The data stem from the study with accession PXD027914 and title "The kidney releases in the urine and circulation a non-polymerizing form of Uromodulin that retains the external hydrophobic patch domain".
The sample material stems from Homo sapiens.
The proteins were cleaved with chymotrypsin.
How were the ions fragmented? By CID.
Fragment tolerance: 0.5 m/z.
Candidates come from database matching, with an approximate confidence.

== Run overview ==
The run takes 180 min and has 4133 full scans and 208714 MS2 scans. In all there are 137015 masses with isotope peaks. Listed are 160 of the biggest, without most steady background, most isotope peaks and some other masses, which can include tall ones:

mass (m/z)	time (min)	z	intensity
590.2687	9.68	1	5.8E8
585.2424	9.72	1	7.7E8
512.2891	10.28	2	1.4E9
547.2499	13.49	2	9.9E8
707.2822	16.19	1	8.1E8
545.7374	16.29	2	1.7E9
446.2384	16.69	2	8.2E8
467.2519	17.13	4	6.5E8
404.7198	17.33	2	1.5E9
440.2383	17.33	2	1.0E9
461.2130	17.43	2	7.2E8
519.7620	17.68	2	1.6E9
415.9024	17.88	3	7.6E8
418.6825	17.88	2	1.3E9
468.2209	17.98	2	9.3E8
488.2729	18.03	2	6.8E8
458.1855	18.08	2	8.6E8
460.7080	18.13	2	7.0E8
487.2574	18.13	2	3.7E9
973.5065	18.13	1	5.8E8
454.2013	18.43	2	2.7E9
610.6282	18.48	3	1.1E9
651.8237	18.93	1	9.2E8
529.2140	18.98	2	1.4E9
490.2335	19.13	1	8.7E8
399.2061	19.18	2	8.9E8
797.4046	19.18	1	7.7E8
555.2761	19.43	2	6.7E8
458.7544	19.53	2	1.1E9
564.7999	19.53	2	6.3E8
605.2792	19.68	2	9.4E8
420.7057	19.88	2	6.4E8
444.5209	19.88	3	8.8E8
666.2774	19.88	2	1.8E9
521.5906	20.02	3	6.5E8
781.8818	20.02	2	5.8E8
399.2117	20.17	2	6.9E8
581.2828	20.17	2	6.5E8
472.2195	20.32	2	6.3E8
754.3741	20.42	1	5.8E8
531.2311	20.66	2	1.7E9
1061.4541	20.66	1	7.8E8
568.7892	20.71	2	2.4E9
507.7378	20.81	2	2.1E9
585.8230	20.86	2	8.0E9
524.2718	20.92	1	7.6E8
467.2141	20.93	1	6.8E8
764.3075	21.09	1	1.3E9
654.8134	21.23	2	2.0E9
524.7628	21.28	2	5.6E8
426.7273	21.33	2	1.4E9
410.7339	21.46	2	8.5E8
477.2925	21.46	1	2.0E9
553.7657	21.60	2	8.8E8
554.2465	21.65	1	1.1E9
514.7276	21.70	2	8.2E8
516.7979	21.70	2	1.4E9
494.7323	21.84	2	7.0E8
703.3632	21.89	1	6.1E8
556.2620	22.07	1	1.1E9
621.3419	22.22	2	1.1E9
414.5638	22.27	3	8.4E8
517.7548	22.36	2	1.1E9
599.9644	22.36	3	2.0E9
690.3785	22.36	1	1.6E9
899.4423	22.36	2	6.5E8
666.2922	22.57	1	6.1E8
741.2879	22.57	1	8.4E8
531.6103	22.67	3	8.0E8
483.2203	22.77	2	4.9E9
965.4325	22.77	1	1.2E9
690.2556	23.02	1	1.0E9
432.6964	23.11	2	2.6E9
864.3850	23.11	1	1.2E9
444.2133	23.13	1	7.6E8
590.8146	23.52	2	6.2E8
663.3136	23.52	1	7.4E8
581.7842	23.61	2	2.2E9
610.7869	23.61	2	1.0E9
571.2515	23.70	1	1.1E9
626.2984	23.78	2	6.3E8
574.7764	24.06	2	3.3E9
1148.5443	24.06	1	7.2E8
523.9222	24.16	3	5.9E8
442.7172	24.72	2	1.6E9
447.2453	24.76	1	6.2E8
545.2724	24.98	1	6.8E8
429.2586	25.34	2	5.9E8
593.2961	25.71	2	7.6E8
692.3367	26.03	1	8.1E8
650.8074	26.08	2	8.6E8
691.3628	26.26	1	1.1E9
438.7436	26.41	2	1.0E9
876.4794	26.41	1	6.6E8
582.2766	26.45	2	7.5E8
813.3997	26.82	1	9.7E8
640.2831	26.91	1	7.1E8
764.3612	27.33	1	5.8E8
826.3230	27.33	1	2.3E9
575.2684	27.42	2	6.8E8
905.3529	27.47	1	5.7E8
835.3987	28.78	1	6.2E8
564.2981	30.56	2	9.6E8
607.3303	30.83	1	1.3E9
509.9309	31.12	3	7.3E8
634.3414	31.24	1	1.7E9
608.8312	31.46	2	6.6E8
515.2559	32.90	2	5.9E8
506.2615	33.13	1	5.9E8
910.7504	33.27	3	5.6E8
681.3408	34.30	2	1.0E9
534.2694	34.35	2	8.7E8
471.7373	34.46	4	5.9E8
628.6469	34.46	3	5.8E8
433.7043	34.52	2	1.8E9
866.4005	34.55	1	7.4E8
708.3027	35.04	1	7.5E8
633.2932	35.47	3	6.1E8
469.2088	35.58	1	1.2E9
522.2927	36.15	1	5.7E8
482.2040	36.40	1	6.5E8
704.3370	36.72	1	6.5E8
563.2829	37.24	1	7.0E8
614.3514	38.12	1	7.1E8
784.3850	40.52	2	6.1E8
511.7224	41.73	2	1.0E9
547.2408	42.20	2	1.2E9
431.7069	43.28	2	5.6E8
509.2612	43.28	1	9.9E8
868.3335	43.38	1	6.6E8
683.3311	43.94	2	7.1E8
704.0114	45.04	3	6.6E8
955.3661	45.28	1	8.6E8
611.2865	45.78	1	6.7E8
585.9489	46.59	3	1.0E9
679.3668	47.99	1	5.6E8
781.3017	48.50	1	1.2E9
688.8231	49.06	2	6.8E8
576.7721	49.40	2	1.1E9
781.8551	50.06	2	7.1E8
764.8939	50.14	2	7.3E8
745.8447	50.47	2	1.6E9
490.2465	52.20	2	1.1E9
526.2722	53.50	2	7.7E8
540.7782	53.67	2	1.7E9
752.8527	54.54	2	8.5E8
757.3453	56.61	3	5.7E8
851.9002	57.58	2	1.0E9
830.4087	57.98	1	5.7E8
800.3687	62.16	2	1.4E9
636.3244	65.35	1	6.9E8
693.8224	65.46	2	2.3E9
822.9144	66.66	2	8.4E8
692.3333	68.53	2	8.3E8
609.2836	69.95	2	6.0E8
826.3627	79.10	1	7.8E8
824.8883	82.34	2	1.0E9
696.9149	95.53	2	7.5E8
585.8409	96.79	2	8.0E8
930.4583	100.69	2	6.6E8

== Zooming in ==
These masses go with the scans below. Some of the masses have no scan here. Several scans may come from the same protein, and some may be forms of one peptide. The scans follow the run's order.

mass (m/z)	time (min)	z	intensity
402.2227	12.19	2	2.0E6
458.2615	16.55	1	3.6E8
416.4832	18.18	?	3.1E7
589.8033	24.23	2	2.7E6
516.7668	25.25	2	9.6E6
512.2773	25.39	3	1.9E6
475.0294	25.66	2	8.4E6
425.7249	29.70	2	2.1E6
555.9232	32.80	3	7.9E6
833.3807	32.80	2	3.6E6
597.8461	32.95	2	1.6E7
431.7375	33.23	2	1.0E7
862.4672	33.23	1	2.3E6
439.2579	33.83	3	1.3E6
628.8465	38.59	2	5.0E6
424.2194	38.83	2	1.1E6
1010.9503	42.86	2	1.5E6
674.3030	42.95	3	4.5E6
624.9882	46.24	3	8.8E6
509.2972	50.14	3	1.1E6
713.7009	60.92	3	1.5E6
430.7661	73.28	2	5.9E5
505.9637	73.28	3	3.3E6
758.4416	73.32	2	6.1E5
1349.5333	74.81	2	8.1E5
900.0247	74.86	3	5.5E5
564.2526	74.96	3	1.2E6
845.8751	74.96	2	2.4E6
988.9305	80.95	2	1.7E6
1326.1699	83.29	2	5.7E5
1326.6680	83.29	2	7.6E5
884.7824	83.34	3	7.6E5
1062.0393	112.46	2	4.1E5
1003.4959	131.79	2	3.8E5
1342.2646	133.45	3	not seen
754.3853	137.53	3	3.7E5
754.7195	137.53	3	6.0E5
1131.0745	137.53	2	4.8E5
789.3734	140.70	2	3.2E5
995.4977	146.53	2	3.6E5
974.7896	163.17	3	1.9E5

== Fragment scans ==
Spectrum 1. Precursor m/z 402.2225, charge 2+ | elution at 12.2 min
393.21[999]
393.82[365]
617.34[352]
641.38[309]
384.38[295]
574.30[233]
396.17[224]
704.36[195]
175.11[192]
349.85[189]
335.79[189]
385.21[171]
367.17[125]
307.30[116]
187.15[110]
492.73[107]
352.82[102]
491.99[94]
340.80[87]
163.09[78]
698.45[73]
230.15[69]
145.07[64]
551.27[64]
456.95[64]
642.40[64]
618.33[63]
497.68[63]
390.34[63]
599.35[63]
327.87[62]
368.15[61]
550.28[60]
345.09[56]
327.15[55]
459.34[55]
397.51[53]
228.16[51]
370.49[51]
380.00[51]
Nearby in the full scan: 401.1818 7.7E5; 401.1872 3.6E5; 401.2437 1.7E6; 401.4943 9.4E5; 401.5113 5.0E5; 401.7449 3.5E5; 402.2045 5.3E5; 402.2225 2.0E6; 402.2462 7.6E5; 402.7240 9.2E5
Ions assigned: 163.09 -> y2+, 617.34 -> y6+, 704.36 -> y7+, 352.82 -> y7++, 187.15 -> b2+, 641.38 -> b6+, 698.45 -> b7+, 349.85 -> b7++, 145.07 -> y2-H2O+, 599.35 -> y6-H2O+, 393.21 -> parent-H2O++, 618.33 -> y6+ 13C, 642.40 -> b6+ 13C
Match: VSGRQIGS
Probability: 0.75

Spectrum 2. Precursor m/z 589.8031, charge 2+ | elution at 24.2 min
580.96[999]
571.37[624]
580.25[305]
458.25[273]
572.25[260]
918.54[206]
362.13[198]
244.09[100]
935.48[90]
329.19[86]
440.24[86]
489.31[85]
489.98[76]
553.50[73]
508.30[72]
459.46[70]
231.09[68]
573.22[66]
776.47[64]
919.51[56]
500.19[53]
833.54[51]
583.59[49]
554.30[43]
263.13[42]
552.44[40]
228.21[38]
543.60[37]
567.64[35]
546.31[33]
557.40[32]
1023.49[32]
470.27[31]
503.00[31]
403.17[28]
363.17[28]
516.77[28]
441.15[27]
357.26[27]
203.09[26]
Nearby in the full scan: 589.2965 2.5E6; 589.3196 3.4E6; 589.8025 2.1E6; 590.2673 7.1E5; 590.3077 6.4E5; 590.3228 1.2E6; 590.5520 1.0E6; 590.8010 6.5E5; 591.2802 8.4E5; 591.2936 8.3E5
Ions assigned: 244.09 -> y3+, 357.26 -> y4+, 776.47 -> y8+, 833.54 -> y9+, 403.17 -> b4+, 500.19 -> b5+, 935.48 -> b9+, 329.19 -> b3-NH3+, 918.54 -> b9-NH3+, 580.96 -> parent-H2O++, 919.51 -> b9-NH3+ 13C
Match: QGC[Carbamidomethyl]GPPKPLPAG
Probability: 0.99

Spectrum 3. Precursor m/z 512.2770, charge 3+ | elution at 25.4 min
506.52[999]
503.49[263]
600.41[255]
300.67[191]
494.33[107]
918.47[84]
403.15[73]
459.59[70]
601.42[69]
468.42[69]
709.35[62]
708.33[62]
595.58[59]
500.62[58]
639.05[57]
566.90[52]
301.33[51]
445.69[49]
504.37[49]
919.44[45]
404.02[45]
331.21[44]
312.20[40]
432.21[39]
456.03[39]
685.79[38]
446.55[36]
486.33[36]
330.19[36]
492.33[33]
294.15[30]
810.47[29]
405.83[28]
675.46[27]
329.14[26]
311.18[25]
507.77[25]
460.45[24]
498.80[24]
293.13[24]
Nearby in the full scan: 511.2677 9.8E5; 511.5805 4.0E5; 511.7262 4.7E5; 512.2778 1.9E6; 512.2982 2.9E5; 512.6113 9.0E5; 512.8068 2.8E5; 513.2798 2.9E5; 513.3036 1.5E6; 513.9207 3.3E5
Ions assigned: 432.21 -> y4+, 503.49 -> y5+, 600.41 -> y6+, 300.67 -> y6++, 810.47 -> y8+, 405.83 -> y8++, 566.90 -> y11++, 595.58 -> y12++, 675.46 -> y13++, 403.15 -> b4+, 468.42 -> b9++, 486.33 -> y5-NH3+, 329.14 -> b3-NH3+, 918.47 -> b9-NH3+, 506.52 -> parent-H2O+++, 504.37 -> y5+ 13C, 601.42 -> y6+ 13C, 919.44 -> b9-NH3+ 13C
Match: QGC[Carbamidomethyl]GPPKPLPAGRIS
Probability: 0.99

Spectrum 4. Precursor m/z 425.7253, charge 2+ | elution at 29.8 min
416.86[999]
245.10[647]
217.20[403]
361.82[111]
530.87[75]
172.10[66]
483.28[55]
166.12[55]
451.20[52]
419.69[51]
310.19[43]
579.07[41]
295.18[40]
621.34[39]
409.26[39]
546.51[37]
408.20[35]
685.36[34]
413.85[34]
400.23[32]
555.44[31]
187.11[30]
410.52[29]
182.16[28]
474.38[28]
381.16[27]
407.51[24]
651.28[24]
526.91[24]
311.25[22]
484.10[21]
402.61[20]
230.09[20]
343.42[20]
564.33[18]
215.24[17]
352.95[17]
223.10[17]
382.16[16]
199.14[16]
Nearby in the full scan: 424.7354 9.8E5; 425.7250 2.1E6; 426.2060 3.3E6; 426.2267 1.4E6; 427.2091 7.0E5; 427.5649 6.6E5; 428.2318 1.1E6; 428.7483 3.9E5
Ions assigned: 166.12 -> y1+, 451.20 -> y3+, 621.34 -> y5+, 361.82 -> y6++, 230.09 -> b3+, 400.23 -> b5+, 685.36 -> b7+, 416.86 -> parent-H2O++
Match: GATGLERF
Probability: 0.99

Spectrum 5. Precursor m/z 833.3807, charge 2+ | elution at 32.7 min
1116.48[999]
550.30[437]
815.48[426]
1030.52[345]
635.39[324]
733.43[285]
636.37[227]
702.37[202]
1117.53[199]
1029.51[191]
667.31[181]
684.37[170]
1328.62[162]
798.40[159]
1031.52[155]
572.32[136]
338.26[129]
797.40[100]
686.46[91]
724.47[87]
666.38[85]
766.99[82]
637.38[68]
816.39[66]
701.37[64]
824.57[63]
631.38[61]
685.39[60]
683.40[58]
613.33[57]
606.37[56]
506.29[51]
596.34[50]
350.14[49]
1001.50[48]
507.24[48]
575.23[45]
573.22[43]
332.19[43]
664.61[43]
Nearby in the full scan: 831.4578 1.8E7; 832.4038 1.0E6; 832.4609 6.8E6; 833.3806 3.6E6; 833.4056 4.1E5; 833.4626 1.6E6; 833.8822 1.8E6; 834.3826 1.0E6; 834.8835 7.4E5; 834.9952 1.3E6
Ions assigned: 1116.48 -> y9+, 1328.62 -> y11+, 733.43 -> y12++, 338.26 -> b3+, 550.30 -> b5+, 766.99 -> b13++, 724.47 -> y12-H2O++, 824.57 -> parent-H2O++, 1117.53 -> y9+ 13C
Match: TVHPDPRTPEELC[Carbamidomethyl]D
Probability: 0.90

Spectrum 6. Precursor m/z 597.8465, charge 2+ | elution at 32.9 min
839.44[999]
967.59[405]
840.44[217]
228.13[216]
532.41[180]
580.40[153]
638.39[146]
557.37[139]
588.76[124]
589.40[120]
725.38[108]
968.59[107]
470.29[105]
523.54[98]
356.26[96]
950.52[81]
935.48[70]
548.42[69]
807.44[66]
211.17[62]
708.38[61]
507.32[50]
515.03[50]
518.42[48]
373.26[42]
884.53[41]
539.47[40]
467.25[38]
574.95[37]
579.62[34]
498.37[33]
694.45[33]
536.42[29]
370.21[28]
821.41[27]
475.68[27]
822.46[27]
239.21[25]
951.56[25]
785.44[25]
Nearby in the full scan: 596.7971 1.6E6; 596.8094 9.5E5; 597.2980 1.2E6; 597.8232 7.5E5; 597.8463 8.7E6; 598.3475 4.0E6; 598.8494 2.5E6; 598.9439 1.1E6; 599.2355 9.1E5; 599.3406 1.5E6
Ions assigned: 373.26 -> y3+, 470.29 -> y4+, 839.44 -> y7+, 967.59 -> y8+, 228.13 -> b2+, 725.38 -> b6+, 935.48 -> b8+, 950.52 -> y8-NH3+, 211.17 -> b2-NH3+, 356.26 -> b3+ or y3-NH3+, 580.40 -> b5-NH3+ or y5-H2O+, 588.76 -> parent-H2O++, 840.44 -> y7+ 13C, 951.56 -> y8-NH3+ 13C, 968.59 -> y8+ 13C
Match: NLQLQQPLQL
Probability: 0.90
Alternative assignments: VQQHIESKLL [0.05]
The fragments do not clearly separate these candidates.

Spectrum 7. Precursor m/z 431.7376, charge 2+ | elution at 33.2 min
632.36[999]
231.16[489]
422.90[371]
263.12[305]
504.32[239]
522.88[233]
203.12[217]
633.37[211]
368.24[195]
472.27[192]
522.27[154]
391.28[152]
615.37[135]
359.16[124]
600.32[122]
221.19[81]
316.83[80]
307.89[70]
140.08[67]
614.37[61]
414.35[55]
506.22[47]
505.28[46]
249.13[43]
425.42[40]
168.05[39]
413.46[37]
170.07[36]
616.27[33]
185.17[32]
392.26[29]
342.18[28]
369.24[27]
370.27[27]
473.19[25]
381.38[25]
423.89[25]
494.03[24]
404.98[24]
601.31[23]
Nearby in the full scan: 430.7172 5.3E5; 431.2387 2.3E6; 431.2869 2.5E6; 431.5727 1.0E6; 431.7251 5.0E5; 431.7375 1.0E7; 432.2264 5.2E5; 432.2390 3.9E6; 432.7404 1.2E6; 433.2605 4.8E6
Ions assigned: 263.12 -> y2+, 391.28 -> y3+, 504.32 -> y4+, 632.36 -> y5+, 316.83 -> y5++, 231.16 -> b2+, 359.16 -> b3+, 472.27 -> b4+, 600.32 -> b5+, 614.37 -> y5-H2O+, 615.37 -> y5-NH3+, 342.18 -> b3-NH3+, 203.12 -> a2+, 422.90 -> parent-H2O++, 392.26 -> y3+ 13C, 473.19 -> b4+ 13C, 505.28 -> y4+ 13C, 601.31 -> b5+ 13C, 616.27 -> y5-NH3+ 13C, 633.37 -> y5+ 13C
Match: TEQLKPF
Probability: 0.99

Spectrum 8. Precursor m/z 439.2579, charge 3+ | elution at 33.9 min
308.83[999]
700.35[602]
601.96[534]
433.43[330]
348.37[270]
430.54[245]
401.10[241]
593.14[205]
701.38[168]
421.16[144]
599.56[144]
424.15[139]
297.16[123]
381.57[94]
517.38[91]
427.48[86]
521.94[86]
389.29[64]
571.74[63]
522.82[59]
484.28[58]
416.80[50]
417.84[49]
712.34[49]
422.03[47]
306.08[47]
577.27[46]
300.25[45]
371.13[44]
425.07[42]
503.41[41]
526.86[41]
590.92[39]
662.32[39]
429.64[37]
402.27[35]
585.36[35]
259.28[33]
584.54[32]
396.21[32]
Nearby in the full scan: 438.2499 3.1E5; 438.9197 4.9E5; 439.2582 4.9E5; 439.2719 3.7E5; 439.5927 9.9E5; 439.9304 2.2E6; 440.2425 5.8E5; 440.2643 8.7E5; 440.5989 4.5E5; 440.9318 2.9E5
Ions assigned: 389.29 -> y3+, 517.38 -> y4+, 308.83 -> y5++, 416.80 -> y7++, 401.10 -> y10+++, 484.28 -> b4+, 585.36 -> b5+, 700.35 -> b6+, 593.14 -> b10++, 433.43 -> parent-H2O+++, 701.38 -> b6+ 13C
Match: DRLVTDVKEKL
Probability: 0.99

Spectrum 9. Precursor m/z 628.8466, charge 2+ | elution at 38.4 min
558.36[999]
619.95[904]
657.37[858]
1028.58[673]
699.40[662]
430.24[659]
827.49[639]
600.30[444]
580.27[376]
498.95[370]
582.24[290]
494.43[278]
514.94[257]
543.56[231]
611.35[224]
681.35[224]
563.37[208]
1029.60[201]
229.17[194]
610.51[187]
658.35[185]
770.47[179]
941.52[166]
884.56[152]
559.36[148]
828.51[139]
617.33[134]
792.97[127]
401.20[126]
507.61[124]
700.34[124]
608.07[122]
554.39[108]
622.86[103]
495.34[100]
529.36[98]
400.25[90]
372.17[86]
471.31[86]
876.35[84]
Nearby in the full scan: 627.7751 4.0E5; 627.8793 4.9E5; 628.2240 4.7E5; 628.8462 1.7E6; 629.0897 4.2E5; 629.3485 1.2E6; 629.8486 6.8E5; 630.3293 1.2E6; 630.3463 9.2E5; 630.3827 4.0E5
Ions assigned: 558.36 -> y6+, 657.37 -> y7+, 770.47 -> y8+, 827.49 -> y9+, 884.56 -> y10+, 941.52 -> y11+, 471.31 -> y11++, 1028.58 -> y12+, 514.94 -> y12++, 229.17 -> b2+, 600.30 -> b7+, 699.40 -> b8+, 563.37 -> b13++, 582.24 -> b7-H2O+, 681.35 -> b8-H2O+, 430.24 -> y5+ or b5+, 619.95 -> parent-H2O++, 559.36 -> y6+ 13C, 658.35 -> y7+ 13C, 700.34 -> b8+ 13C, 828.51 -> y9+ 13C, 1029.60 -> y12+ 13C
Match: VESGGGLVKPGGSL
Probability: 0.99

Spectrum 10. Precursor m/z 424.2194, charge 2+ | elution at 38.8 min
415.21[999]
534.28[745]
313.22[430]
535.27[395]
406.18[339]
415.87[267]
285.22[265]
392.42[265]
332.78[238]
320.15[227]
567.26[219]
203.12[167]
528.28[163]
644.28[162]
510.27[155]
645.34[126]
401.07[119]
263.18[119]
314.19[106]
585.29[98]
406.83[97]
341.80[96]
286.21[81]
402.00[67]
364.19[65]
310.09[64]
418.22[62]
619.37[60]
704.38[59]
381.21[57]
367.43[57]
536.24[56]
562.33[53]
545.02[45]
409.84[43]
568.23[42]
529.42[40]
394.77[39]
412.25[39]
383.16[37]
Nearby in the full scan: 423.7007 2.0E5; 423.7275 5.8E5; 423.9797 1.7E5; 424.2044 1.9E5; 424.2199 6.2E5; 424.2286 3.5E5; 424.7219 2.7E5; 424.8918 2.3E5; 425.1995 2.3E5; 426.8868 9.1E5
Ions assigned: 263.18 -> y2+, 320.15 -> y3+, 562.33 -> y5+, 528.28 -> b4+, 585.29 -> b5+, 341.80 -> b6++, 381.21 -> b3-H2O+, 510.27 -> b4-H2O+, 567.26 -> b5-H2O+, 415.21 -> parent-H2O++, 529.42 -> b4+ 13C
Match: ERLEGPF
Probability: 0.98

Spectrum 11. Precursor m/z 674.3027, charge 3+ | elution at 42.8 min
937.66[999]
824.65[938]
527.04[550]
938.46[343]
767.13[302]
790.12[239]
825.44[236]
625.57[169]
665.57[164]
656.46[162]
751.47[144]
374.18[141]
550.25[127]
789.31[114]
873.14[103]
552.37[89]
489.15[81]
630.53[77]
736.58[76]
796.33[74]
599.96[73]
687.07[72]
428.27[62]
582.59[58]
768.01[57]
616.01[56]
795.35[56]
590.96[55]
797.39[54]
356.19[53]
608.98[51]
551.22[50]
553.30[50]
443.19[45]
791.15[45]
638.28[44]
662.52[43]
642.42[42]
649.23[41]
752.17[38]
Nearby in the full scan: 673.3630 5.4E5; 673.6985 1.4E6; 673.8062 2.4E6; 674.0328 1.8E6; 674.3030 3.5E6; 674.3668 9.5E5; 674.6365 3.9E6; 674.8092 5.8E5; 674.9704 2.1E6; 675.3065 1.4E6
Ions assigned: 374.18 -> y3+, 489.15 -> y4+, 649.23 -> y5+, 736.58 -> y12++, 550.25 -> b5+, 630.53 -> b11++, 687.07 -> b12++, 767.13 -> b13++, 824.65 -> b14++, 873.14 -> b15++, 937.66 -> b16++, 625.57 -> b16+++, 356.19 -> y3-H2O+, 551.22 -> b5+ 13C
Match: TVHPDPRTPEELC[Carbamidomethyl]DPEE
Probability: 0.90

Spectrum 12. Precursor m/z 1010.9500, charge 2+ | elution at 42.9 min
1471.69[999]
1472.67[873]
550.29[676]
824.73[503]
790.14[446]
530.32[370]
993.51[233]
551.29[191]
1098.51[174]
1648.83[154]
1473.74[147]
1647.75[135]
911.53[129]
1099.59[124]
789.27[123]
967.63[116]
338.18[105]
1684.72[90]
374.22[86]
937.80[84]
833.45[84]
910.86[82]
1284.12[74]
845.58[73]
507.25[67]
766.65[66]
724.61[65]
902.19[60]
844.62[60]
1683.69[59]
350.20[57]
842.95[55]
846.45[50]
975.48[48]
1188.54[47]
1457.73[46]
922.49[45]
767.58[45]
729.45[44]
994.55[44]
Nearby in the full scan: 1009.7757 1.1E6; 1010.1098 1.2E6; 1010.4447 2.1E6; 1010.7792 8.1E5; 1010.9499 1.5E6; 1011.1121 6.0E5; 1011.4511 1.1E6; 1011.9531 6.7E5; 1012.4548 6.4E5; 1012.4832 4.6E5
The same neutral mass as scan 11, at another charge and at about the same time. Shared peaks include that scan's b5+, b14++ and y3+.
Ions assigned: 374.22 -> y3+, 1471.69 -> y12+, 1683.69 -> y14+, 910.86 -> y15++, 338.18 -> b3+, 550.29 -> b5+, 1647.75 -> b14+, 824.73 -> b14++, 833.45 -> y14-H2O++, 551.29 -> b5+ 13C, 1472.67 -> y12+ 13C, 1648.83 -> b14+ 13C
Match: TVHPDPRTPEELC[Carbamidomethyl]DPEE
Probability: 0.90

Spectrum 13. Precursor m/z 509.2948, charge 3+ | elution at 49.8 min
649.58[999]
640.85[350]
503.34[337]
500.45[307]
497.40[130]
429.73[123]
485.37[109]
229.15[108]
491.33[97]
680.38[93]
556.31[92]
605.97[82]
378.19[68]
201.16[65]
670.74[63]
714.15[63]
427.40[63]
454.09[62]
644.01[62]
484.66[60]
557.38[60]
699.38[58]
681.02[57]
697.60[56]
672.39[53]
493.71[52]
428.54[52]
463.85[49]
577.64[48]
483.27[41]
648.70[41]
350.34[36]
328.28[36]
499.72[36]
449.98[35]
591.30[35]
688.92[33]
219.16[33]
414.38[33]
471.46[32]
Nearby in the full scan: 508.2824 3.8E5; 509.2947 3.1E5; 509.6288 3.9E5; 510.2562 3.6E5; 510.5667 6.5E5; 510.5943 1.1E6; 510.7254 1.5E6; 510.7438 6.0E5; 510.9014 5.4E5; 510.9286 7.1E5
Against scan 9, the neutral mass is about 269.18 Da heavier. Shared peaks include that scan's b2+. Shifted by that mass, divided by the ion's charge: scan 9's y11++ to 605.97 (y13++ here), y12++ to 649.58 (y14++ here).
Ions assigned: 463.85 -> y9++, 605.97 -> y13++, 649.58 -> y14++, 714.15 -> y15++, 229.15 -> b2+, 491.33 -> b11++, 503.34 -> parent-H2O+++
Match: VESGGGLVKPGGSLRL
Probability: 0.99

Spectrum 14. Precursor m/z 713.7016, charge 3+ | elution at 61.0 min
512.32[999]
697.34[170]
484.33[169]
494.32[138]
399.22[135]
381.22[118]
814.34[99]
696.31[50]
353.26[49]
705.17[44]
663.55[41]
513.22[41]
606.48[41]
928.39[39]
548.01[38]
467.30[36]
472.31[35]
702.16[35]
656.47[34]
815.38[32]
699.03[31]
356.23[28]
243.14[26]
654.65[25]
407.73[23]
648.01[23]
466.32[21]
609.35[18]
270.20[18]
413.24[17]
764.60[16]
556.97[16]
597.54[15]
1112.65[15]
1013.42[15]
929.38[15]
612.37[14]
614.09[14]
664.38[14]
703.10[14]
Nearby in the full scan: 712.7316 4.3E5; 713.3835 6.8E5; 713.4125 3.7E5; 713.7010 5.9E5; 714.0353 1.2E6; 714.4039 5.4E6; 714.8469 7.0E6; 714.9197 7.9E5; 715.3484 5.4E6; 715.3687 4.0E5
Ions assigned: 814.34 -> y7+, 407.73 -> y7++, 928.39 -> y8+, 1112.65 -> b12+, 606.48 -> b13++, 663.55 -> b14++, 399.22 -> y3-H2O+, 648.01 -> y12-H2O++, 548.01 -> b12-H2O++, 815.38 -> y7+ 13C, 929.38 -> y8+ 13C
Match: AVAGDVVSKVSVVNPTAQC[Carbamidomethyl]TH
Probability: 0.90

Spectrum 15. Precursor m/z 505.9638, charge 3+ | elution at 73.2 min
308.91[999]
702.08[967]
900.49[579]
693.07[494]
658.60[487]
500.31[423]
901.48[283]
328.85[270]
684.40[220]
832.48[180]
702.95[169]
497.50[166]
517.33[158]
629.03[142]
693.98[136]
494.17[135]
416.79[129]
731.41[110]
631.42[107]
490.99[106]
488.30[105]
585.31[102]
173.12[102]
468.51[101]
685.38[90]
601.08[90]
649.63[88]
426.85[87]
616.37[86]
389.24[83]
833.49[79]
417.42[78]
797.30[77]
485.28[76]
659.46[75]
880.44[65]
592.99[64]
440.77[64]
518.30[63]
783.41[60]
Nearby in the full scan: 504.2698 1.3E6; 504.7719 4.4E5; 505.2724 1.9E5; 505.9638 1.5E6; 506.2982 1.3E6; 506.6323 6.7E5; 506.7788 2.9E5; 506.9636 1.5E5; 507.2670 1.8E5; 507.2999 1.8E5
Against scan 8, the neutral mass is about 200.12 Da heavier. The peaks in common include that scan's y3+, y4+, y5++ and y7++. Moved by the same mass, divided by the ion's charge: that scan's b4+ to 684.40 (b6+ here), b6+ to 900.49 (b8+ here), b10++ to 693.07 (b12++ here).
Ions assigned: 389.24 -> y3+, 517.33 -> y4+, 616.37 -> y5+, 308.91 -> y5++, 731.41 -> y6+, 832.48 -> y7+, 416.79 -> y7++, 601.08 -> y10++, 658.60 -> y11++, 585.31 -> b5+, 684.40 -> b6+, 900.49 -> b8+, 629.03 -> b11++, 693.07 -> b12++, 173.12 -> a2+, 518.30 -> y4+ 13C, 685.38 -> b6+ 13C, 833.49 -> y7+ 13C, 901.48 -> b8+ 13C
Match: SLDRLVTDVKEKL
Probability: 0.99

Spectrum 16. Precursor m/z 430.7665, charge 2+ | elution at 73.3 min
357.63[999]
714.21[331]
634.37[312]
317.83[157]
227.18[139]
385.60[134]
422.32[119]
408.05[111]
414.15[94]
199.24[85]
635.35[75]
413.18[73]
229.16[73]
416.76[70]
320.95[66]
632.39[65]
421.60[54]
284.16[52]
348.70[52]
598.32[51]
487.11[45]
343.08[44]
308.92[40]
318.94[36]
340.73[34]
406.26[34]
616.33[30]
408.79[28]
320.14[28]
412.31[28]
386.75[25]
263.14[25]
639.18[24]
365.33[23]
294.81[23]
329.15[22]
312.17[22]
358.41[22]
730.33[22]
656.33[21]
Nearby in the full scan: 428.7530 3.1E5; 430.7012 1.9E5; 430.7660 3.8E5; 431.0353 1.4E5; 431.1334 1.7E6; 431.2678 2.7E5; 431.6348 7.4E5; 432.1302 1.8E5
Ions assigned: 229.16 -> y2+, 634.37 -> y6+, 227.18 -> b2+, 632.39 -> b6+, 616.33 -> y6-H2O+, 199.24 -> a2+, 635.35 -> y6+ 13C
Match: IIPPPNPL
Probability: 0.50
Alternative assignments: LLPPPNPI [0.50]
I/L variants: identical fragment masses.

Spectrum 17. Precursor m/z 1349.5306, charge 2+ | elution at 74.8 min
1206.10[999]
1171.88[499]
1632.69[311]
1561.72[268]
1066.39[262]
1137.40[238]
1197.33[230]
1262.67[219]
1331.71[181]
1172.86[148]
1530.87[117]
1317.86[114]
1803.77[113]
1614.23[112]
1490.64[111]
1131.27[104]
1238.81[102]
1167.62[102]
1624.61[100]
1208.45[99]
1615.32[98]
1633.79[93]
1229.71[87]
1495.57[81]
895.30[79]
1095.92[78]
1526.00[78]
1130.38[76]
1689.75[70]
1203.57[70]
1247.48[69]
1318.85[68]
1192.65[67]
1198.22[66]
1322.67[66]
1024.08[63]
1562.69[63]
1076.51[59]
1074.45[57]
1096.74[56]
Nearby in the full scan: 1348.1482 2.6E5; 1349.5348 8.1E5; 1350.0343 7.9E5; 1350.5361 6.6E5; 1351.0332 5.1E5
Ions assigned: 895.30 -> y7+, 1066.39 -> y9+, 1137.40 -> y10+, 1208.45 -> y11+, 1495.57 -> y13+, 1624.61 -> y14+, 1206.10 -> y21++, 1262.67 -> y22++, 1074.45 -> b10+, 1203.57 -> b11+, 1490.64 -> b13+, 1561.72 -> b14+, 1632.69 -> b15+, 1689.75 -> b16+, 1803.77 -> b17+, 1167.62 -> b22++, 1247.48 -> b23++, 1562.69 -> b14+ 13C, 1633.79 -> b15+ 13C
Match: SSLPSNVC[Carbamidomethyl]NDERMAAGNGNEDDC[Carbamidomethyl]W
Probability: 0.90

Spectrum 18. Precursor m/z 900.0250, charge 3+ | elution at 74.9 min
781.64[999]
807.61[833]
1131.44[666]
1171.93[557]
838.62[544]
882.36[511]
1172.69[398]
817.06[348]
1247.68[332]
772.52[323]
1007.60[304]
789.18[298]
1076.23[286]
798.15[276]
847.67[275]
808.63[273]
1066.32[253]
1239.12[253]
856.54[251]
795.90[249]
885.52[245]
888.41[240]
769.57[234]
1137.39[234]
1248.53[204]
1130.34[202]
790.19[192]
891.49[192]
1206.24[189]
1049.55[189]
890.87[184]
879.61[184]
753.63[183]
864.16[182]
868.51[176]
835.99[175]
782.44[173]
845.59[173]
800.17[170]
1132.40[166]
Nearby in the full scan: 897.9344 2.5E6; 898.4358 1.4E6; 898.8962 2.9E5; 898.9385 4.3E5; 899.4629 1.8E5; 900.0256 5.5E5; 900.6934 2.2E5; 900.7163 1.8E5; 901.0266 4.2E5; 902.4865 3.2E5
The same neutral mass as scan 17, in a different charge state and at about the same time. Shared peaks include that scan's b23++, y9+, y10+ and y21++.
Ions assigned: 1066.32 -> y9+, 1137.39 -> y10+, 1007.60 -> y17++, 1206.24 -> y21++, 781.64 -> b14++, 817.06 -> b15++, 1247.68 -> b23++, 772.52 -> b14-H2O++
Match: SSLPSNVC[Carbamidomethyl]NDERMAAGNGNEDDC[Carbamidomethyl]W
Probability: 0.90

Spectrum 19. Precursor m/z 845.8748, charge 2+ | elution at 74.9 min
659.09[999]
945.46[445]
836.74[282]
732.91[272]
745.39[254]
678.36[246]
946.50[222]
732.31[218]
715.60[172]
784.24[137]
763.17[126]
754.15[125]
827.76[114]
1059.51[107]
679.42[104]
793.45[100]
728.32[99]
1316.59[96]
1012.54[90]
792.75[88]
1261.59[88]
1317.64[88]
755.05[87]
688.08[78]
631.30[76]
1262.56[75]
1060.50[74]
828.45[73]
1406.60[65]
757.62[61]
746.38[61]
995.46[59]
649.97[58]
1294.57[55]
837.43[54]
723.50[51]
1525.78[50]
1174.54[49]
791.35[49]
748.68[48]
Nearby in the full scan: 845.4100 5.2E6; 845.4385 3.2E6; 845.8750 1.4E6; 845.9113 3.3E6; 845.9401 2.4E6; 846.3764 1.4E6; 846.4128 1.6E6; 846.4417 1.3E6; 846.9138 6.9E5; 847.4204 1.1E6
Ions assigned: 1406.60 -> y11+, 793.45 -> b6+, 1294.57 -> b10+, 836.74 -> parent-H2O++
Match: HFTDEYLEC[Carbamidomethyl]VSKY
Probability: 0.75

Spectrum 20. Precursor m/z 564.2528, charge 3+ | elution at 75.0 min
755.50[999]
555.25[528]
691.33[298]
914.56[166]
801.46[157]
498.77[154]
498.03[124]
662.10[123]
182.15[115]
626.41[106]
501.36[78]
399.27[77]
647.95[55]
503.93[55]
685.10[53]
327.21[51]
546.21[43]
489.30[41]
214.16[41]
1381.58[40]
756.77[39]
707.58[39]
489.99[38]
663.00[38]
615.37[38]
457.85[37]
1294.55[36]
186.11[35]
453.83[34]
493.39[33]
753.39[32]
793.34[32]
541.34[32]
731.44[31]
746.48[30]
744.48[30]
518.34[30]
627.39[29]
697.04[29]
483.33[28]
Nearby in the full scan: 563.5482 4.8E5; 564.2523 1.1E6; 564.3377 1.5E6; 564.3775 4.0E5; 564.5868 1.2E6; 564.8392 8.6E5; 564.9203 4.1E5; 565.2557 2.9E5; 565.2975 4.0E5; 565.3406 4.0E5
Ions assigned: 182.15 -> y1+, 501.36 -> b4+, 793.34 -> b6+, 453.83 -> b7++, 518.34 -> b8++, 1294.55 -> b10+, 647.95 -> b10++, 1381.58 -> b11+, 691.33 -> b11++, 755.50 -> b12++, 483.33 -> b4-H2O+, 746.48 -> b12-H2O++, 498.03 -> b12-H2O+++
Match: HFTDEYLEC[Carbamidomethyl]VSKY
Probability: 0.99

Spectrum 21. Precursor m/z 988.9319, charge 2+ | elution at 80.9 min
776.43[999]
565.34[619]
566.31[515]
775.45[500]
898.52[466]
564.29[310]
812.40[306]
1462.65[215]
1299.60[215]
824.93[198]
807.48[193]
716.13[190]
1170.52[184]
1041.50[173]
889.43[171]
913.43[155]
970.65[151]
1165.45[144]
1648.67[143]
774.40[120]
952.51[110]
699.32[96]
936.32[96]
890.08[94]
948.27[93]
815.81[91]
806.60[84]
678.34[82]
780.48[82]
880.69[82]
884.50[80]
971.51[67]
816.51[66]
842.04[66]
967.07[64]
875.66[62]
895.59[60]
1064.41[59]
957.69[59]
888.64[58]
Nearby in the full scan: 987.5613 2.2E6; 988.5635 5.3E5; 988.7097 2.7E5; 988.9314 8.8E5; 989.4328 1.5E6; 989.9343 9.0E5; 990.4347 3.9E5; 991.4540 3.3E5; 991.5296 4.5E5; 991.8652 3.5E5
Ions assigned: 678.34 -> y5+, 807.48 -> y6+, 936.32 -> y7+, 1064.41 -> y8+, 1165.45 -> y9+, 699.32 -> b6+, 812.40 -> b7+, 913.43 -> b8+, 1041.50 -> b9+, 1170.52 -> b10+, 1299.60 -> b11+, 1462.65 -> b12+, 1648.67 -> b14+, 824.93 -> b14++, 898.52 -> b15++, 895.59 -> b8-H2O+
Match: TRNPDDITQEEYGEFY
Probability: 0.99

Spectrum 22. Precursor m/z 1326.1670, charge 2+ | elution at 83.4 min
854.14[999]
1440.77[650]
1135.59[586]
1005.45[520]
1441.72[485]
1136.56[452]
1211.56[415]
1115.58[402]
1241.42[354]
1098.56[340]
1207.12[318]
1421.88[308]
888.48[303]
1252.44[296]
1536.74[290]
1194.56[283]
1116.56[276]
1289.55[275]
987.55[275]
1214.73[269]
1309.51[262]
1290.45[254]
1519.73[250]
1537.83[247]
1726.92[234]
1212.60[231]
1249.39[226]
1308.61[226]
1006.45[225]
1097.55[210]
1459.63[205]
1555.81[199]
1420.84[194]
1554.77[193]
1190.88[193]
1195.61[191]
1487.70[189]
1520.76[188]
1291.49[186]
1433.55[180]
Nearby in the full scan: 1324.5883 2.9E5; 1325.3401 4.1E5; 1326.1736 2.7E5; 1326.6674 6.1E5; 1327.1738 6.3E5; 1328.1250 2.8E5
Ions assigned: 888.48 -> y8+, 987.55 -> y9+, 1115.58 -> y10+, 1214.73 -> y11+, 1440.77 -> y13+, 1554.77 -> y14+, 1190.88 -> y23++, 1241.42 -> y24++, 1097.55 -> b12+, 1211.56 -> b13+, 1308.61 -> b14+, 1536.74 -> b16+, 1194.56 -> b13-NH3+, 1519.73 -> b16-NH3+, 1116.56 -> y10+ 13C, 1195.61 -> b13-NH3+ 13C, 1212.60 -> b13+ 13C, 1441.72 -> y13+ 13C, 1520.76 -> b16-NH3+ 13C, 1555.81 -> y14+ 13C
Match: AVTGNGLANQGNNPEVQVDTSKPDIL
Probability: 0.90

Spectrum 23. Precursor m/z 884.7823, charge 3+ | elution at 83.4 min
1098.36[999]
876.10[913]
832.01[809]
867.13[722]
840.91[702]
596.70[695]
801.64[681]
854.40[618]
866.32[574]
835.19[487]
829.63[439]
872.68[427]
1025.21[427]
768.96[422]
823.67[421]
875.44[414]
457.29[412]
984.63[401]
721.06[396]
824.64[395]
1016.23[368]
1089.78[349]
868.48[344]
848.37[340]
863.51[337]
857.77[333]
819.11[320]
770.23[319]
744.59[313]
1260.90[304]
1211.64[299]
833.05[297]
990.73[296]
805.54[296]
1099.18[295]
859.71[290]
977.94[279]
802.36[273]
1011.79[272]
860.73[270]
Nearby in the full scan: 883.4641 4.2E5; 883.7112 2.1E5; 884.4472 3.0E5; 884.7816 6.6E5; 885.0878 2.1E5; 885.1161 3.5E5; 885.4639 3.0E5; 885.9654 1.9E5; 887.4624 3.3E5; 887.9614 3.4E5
Ions assigned: 457.29 -> y4+, 721.06 -> y13++, 835.19 -> y15++, 863.51 -> y16++, 984.63 -> y18++, 1211.64 -> b13+, 768.96 -> b16++, 990.73 -> b20++, 1098.36 -> b22++, 1260.90 -> b25++, 1025.21 -> b21-H2O++
Match: AVTGNGLANQGNNPEVQVDTSKPDIL picked at isotope +1
Probability: 0.60

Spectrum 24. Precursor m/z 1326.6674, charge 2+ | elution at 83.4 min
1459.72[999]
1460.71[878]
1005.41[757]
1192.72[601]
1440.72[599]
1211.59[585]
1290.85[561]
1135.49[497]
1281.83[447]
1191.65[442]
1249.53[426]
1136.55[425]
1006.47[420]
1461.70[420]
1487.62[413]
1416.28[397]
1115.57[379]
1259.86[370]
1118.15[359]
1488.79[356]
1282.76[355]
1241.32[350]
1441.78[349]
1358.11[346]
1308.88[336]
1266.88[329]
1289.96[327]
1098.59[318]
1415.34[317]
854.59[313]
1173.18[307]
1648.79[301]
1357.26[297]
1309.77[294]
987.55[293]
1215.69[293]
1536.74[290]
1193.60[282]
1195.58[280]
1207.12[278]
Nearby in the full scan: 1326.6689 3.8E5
Ions assigned: 987.55 -> y9+, 1115.57 -> y10+, 1440.72 -> y13+, 1241.32 -> y24++, 1290.85 -> y25++, 1211.59 -> b13+, 1536.74 -> b16+, 1441.78 -> y13+ 13C
Match: AVTGNGLANQGNNPEVQVDTSKPDIL picked at isotope +1
Probability: 0.60

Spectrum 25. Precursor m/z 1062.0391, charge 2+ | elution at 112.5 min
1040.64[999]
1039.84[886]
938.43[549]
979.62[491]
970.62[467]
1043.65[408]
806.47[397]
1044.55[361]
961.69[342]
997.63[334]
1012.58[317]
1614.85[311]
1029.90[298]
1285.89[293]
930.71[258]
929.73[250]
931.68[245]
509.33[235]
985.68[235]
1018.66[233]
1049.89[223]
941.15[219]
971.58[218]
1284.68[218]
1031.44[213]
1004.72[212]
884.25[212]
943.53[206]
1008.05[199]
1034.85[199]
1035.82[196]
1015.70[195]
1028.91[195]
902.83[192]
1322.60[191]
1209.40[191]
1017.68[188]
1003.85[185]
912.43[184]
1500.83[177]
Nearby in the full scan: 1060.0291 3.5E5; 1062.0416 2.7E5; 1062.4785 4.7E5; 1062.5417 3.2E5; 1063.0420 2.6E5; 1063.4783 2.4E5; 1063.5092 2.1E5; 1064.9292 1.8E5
Ions assigned: 509.33 -> y4+, 997.63 -> y9+, 1284.68 -> b12+, 1500.83 -> b14+, 1614.85 -> b15+, 979.62 -> b18++, 1012.58 -> b9+ or y18++
Match: VKNIITTELNSATDNPM[Oxidation]VF
Probability: 0.90

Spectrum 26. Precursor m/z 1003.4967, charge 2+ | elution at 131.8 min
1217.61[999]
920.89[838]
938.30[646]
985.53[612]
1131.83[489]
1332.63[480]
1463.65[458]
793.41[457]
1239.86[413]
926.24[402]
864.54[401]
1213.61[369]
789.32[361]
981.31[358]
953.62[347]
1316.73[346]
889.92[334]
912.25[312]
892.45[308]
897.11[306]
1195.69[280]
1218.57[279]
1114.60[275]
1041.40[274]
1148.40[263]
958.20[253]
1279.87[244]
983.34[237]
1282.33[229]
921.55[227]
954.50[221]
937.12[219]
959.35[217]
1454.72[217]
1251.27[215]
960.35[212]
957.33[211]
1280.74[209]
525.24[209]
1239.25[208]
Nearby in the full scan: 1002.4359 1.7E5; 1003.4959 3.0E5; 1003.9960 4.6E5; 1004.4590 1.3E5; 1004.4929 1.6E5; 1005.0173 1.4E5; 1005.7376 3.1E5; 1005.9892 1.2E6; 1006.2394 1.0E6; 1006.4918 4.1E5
Ions assigned: 793.41 -> y7+, 892.45 -> y8+, 1217.61 -> y11+, 1332.63 -> y12+, 1463.65 -> y13+, 889.92 -> y16++, 789.32 -> b7+, 1114.60 -> b10+, 1213.61 -> b11+, 1454.72 -> b13+, 864.54 -> b16++, 525.24 -> b5-H2O+, 1218.57 -> y11+ 13C
Match: NIESVMDPIDVKISDAIM[Oxidation]
Probability: 0.99

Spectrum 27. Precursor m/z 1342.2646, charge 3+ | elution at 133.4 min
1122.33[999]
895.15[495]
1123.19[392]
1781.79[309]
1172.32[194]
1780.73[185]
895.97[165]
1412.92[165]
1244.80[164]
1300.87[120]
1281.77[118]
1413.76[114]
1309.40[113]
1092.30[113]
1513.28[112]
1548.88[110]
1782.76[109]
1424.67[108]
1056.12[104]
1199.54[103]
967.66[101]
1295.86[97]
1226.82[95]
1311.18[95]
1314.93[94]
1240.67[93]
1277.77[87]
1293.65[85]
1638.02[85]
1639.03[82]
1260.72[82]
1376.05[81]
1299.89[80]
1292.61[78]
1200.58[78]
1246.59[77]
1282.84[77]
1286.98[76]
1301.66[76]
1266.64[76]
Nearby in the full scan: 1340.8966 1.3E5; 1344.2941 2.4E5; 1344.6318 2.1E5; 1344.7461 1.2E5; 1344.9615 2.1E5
Ions assigned: 895.15 -> y16++, 1122.33 -> y20++, 1299.89 -> y24++, 1513.28 -> y28++, 1548.88 -> y29++, 1199.54 -> b12+, 1781.79 -> b18+, 1200.58 -> b12+ 13C, 1782.76 -> b18+ 13C
Match: GLGIDEDEVAAEEPN[Deamidated]AAVPDEIPPLEGDEDASRMEEVD picked at isotope +1
Probability: 0.55

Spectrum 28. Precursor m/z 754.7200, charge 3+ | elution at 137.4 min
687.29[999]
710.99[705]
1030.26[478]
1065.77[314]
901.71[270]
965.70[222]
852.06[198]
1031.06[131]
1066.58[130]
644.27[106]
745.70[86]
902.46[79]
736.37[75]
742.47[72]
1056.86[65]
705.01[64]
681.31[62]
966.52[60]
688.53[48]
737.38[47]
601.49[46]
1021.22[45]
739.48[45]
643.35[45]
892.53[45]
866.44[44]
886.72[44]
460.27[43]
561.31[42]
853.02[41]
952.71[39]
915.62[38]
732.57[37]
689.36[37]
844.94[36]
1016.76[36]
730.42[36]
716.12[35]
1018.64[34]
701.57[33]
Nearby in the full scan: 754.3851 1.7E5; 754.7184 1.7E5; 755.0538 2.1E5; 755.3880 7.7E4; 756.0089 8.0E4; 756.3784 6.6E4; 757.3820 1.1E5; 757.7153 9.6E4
Ions assigned: 460.27 -> y4+, 915.62 -> y8+, 643.35 -> b6+, 730.42 -> b7+, 852.06 -> b16++, 901.71 -> b17++, 965.70 -> b18++, 1030.26 -> b19++, 1065.77 -> b20++
Match: LLDEATSALDTESEKVVQEAL picked at isotope +1
Probability: 0.90

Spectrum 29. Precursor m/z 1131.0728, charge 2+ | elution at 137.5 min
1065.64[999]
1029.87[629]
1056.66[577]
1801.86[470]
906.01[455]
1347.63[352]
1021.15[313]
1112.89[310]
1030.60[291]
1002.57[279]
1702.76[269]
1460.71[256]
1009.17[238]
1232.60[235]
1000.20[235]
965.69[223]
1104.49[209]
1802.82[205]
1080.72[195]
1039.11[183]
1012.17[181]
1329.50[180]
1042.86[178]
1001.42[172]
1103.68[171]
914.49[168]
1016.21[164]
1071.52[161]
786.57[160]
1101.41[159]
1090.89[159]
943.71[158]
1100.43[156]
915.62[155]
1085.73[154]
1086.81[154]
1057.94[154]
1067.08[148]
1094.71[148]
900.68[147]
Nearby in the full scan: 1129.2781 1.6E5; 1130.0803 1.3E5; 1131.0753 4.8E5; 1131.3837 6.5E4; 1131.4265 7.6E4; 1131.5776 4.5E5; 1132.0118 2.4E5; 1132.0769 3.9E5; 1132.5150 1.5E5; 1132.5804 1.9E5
Ions assigned: 786.57 -> y7+, 1002.57 -> y9+, 1232.60 -> y11+, 1347.63 -> y12+, 1460.71 -> y13+, 914.49 -> b9+, 1702.76 -> b16+, 1801.86 -> b17+, 965.69 -> b18++, 1029.87 -> b19++, 1021.15 -> b19-H2O++, 1056.66 -> b20-H2O++, 1065.64 -> b20++ or y20-H2O++, 1802.82 -> b17+ 13C
Match: LLDEATSALDTESEKVVQEAL
Probability: 0.99

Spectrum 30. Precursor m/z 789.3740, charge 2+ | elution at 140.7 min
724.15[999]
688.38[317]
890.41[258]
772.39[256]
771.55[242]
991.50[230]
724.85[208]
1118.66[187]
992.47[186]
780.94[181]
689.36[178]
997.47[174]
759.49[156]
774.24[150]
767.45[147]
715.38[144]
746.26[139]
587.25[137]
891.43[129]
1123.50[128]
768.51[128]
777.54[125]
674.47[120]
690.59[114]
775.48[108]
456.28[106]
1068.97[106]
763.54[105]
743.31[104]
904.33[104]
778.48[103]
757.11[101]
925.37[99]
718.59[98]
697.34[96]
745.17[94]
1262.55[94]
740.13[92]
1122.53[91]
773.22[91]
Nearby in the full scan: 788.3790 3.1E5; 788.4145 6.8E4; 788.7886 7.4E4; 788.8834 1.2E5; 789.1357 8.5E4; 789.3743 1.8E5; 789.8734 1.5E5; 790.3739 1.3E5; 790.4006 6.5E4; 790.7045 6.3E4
Ions assigned: 674.47 -> y6+, 890.41 -> y8+, 991.50 -> y9+, 1122.53 -> y10+, 456.28 -> b4+, 587.25 -> b5+, 688.38 -> b6+, 904.33 -> b8+, 689.36 -> b6+ 13C, 891.43 -> y8+ 13C
Match: NVLEMTSEDLENAL
Probability: 0.90

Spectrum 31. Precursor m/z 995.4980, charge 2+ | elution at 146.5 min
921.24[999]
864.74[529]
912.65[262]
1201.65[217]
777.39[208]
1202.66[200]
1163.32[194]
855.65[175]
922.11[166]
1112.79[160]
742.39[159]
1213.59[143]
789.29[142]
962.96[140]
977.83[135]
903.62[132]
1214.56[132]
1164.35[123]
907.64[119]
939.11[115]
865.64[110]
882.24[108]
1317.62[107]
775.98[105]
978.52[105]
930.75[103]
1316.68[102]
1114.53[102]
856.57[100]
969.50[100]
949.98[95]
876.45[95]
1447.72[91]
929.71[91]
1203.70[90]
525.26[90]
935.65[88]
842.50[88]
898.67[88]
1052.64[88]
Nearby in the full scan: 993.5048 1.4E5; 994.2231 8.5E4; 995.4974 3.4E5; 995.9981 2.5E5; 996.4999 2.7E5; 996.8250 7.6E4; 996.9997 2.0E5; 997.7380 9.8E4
Against scan 26, the neutral mass is about 16.00 Da lighter. Shared peaks include that scan's b7+, b10+, b11+ and b16++. Shifted by that mass: scan 26's y7+ to 777.39, y8+ to 876.45, y11+ to 1201.65, y12+ to 1316.68, y13+ to 1447.72.
Ions assigned: 777.39 -> y7+, 876.45 -> y8+, 1201.65 -> y11+, 1316.68 -> y12+, 1447.72 -> y13+, 882.24 -> y16++, 789.29 -> b7+, 1114.53 -> b10+, 1213.59 -> b11+, 864.74 -> b16++, 921.24 -> b17++, 525.26 -> b5-H2O+, 1202.66 -> y11+ 13C, 1214.56 -> b11+ 13C
Match: NIESVMDPIDVKISDAIM
Probability: 0.90

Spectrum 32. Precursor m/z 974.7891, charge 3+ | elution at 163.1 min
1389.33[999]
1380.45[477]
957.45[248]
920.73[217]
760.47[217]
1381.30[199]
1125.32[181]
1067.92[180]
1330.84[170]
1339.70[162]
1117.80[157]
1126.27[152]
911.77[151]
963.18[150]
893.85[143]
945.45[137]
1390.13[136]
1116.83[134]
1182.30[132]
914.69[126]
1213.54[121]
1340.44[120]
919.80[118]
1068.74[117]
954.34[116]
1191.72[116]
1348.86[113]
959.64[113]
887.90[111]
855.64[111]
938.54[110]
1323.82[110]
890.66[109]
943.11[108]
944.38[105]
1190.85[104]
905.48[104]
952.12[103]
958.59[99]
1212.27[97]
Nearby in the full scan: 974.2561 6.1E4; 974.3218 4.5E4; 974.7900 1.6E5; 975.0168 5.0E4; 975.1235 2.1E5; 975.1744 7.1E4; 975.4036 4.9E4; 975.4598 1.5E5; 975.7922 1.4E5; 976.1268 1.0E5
Ions assigned: 1125.32 -> y20++, 1190.85 -> y21++, 1213.54 -> b11+, 1380.45 -> b25-NH3++, 855.64 -> y15++ or b16-H2O++
Match: NIESVMDPIDVKISDAIM[Oxidation]NMQDNSVQ
Probability: 0.45
Alternative assignments: NIESVMDPIDVKISDAIMNM[Oxidation]QDNSVQ [0.40]
The peaks do not settle the modification site.

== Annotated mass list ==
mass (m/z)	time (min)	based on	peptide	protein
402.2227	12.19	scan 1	VSGRQIGS (uncertain)	-
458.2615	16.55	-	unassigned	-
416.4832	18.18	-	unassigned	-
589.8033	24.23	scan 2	QGC[Carbamidomethyl]GPPKPLPAG	GPC4
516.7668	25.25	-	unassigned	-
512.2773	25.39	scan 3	QGC[Carbamidomethyl]GPPKPLPAGRIS	GPC4
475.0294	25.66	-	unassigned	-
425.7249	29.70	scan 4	GATGLERF	COL15A1
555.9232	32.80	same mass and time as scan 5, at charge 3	TVHPDPRTPEELC[Carbamidomethyl]D	COL15A1
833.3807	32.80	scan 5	TVHPDPRTPEELC[Carbamidomethyl]D	COL15A1
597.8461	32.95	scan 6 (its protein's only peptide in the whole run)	NLQLQQPLQL	SAMTOR (rests on one peptide)
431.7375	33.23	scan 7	TEQLKPF	GPC4
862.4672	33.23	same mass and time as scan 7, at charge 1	TEQLKPF	GPC4
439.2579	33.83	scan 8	DRLVTDVKEKL	GPC4
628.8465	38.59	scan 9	VESGGGLVKPGGSL	IGHV3-15 (or a close relative)
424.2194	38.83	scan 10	ERLEGPF	GPC4 (or a close relative)
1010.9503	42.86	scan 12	TVHPDPRTPEELC[Carbamidomethyl]DPEE	COL15A1
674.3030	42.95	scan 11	TVHPDPRTPEELC[Carbamidomethyl]DPEE	COL15A1
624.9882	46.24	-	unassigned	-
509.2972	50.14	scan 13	VESGGGLVKPGGSLRL	IGHV3-15 (or a close relative)
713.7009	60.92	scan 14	AVAGDVVSKVSVVNPTAQC[Carbamidomethyl]TH	GPC4
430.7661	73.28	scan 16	IIPPPNPL (I or L uncertain)	COL15A1 (or a close relative)
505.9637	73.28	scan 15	SLDRLVTDVKEKL	GPC4
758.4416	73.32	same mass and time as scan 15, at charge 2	SLDRLVTDVKEKL	GPC4
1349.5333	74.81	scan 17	SSLPSNVC[Carbamidomethyl]NDERMAAGNGNEDDC[Carbamidomethyl]W	GPC4
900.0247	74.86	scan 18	SSLPSNVC[Carbamidomethyl]NDERMAAGNGNEDDC[Carbamidomethyl]W	GPC4
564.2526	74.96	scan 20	HFTDEYLEC[Carbamidomethyl]VSKY	GPC4
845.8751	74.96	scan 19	HFTDEYLEC[Carbamidomethyl]VSKY (uncertain)	GPC4, if the peptide is right
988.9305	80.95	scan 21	TRNPDDITQEEYGEFY	HSP90AB1
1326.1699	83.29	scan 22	AVTGNGLANQGNNPEVQVDTSKPDIL	GPC4
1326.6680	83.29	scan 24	AVTGNGLANQGNNPEVQVDTSKPDIL picked at isotope +1 (uncertain)	GPC4, if the peptide is right
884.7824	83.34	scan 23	AVTGNGLANQGNNPEVQVDTSKPDIL picked at isotope +1 (uncertain)	GPC4, if the peptide is right
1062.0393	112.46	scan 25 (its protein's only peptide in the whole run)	VKNIITTELNSATDNPM[Oxidation]VF	HAL (rests on one peptide)
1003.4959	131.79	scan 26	NIESVMDPIDVKISDAIM[Oxidation]	GPC4
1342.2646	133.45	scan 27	GLGIDEDEVAAEEPN[Deamidated]AAVPDEIPPLEGDEDASRMEEVD picked at isotope +1 (uncertain)	HSP90AB1, if the peptide is right
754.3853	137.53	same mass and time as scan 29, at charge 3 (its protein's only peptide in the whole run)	LLDEATSALDTESEKVVQEAL	ABCB4 (or a close relative) (rests on one peptide)
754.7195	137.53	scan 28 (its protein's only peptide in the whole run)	LLDEATSALDTESEKVVQEAL picked at isotope +1	ABCB4 (or a close relative) (rests on one peptide)
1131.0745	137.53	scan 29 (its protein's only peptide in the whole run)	LLDEATSALDTESEKVVQEAL	ABCB4 (or a close relative) (rests on one peptide)
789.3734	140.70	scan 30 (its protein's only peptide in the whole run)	NVLEMTSEDLENAL	UGT1A7 (or a close relative) (rests on one peptide)
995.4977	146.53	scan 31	NIESVMDPIDVKISDAIM	GPC4
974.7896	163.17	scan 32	NIESVMDPIDVKISDAIM[Oxidation]NMQDNSVQ (site uncertain)	GPC4

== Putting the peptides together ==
- Scans 2, 3, 7, 8, 10, 14, 15, 17, 18, 20, 22, 26, 31 and 32: 12 peptides of Glypican-4 (GPC4, O75487). These scans cover residues 181-200, 226-246, 300-332, 339-353, 381-393, 401-424 and 435-460 of its 556 residues. 1 of the peptides could also come from a close relative. Scans 19, 23 and 24 may belong here too.
- Scans 4, 5, 11, 12 and 16: 4 peptides of Collagen alpha-1(XV) chain (COL15A1, P39059). These scans cover residues 208-215, 223-239 and 1201-1208 of its 1388 residues. 1 of the peptides could also come from a close relative.
- Scans 9 and 13: 2 peptides of Immunoglobulin heavy variable 3-15 (IGHV3-15, A0A0B4J1V0). These scans cover residues 24-39 of its 119 residues. Each could also come from a close relative.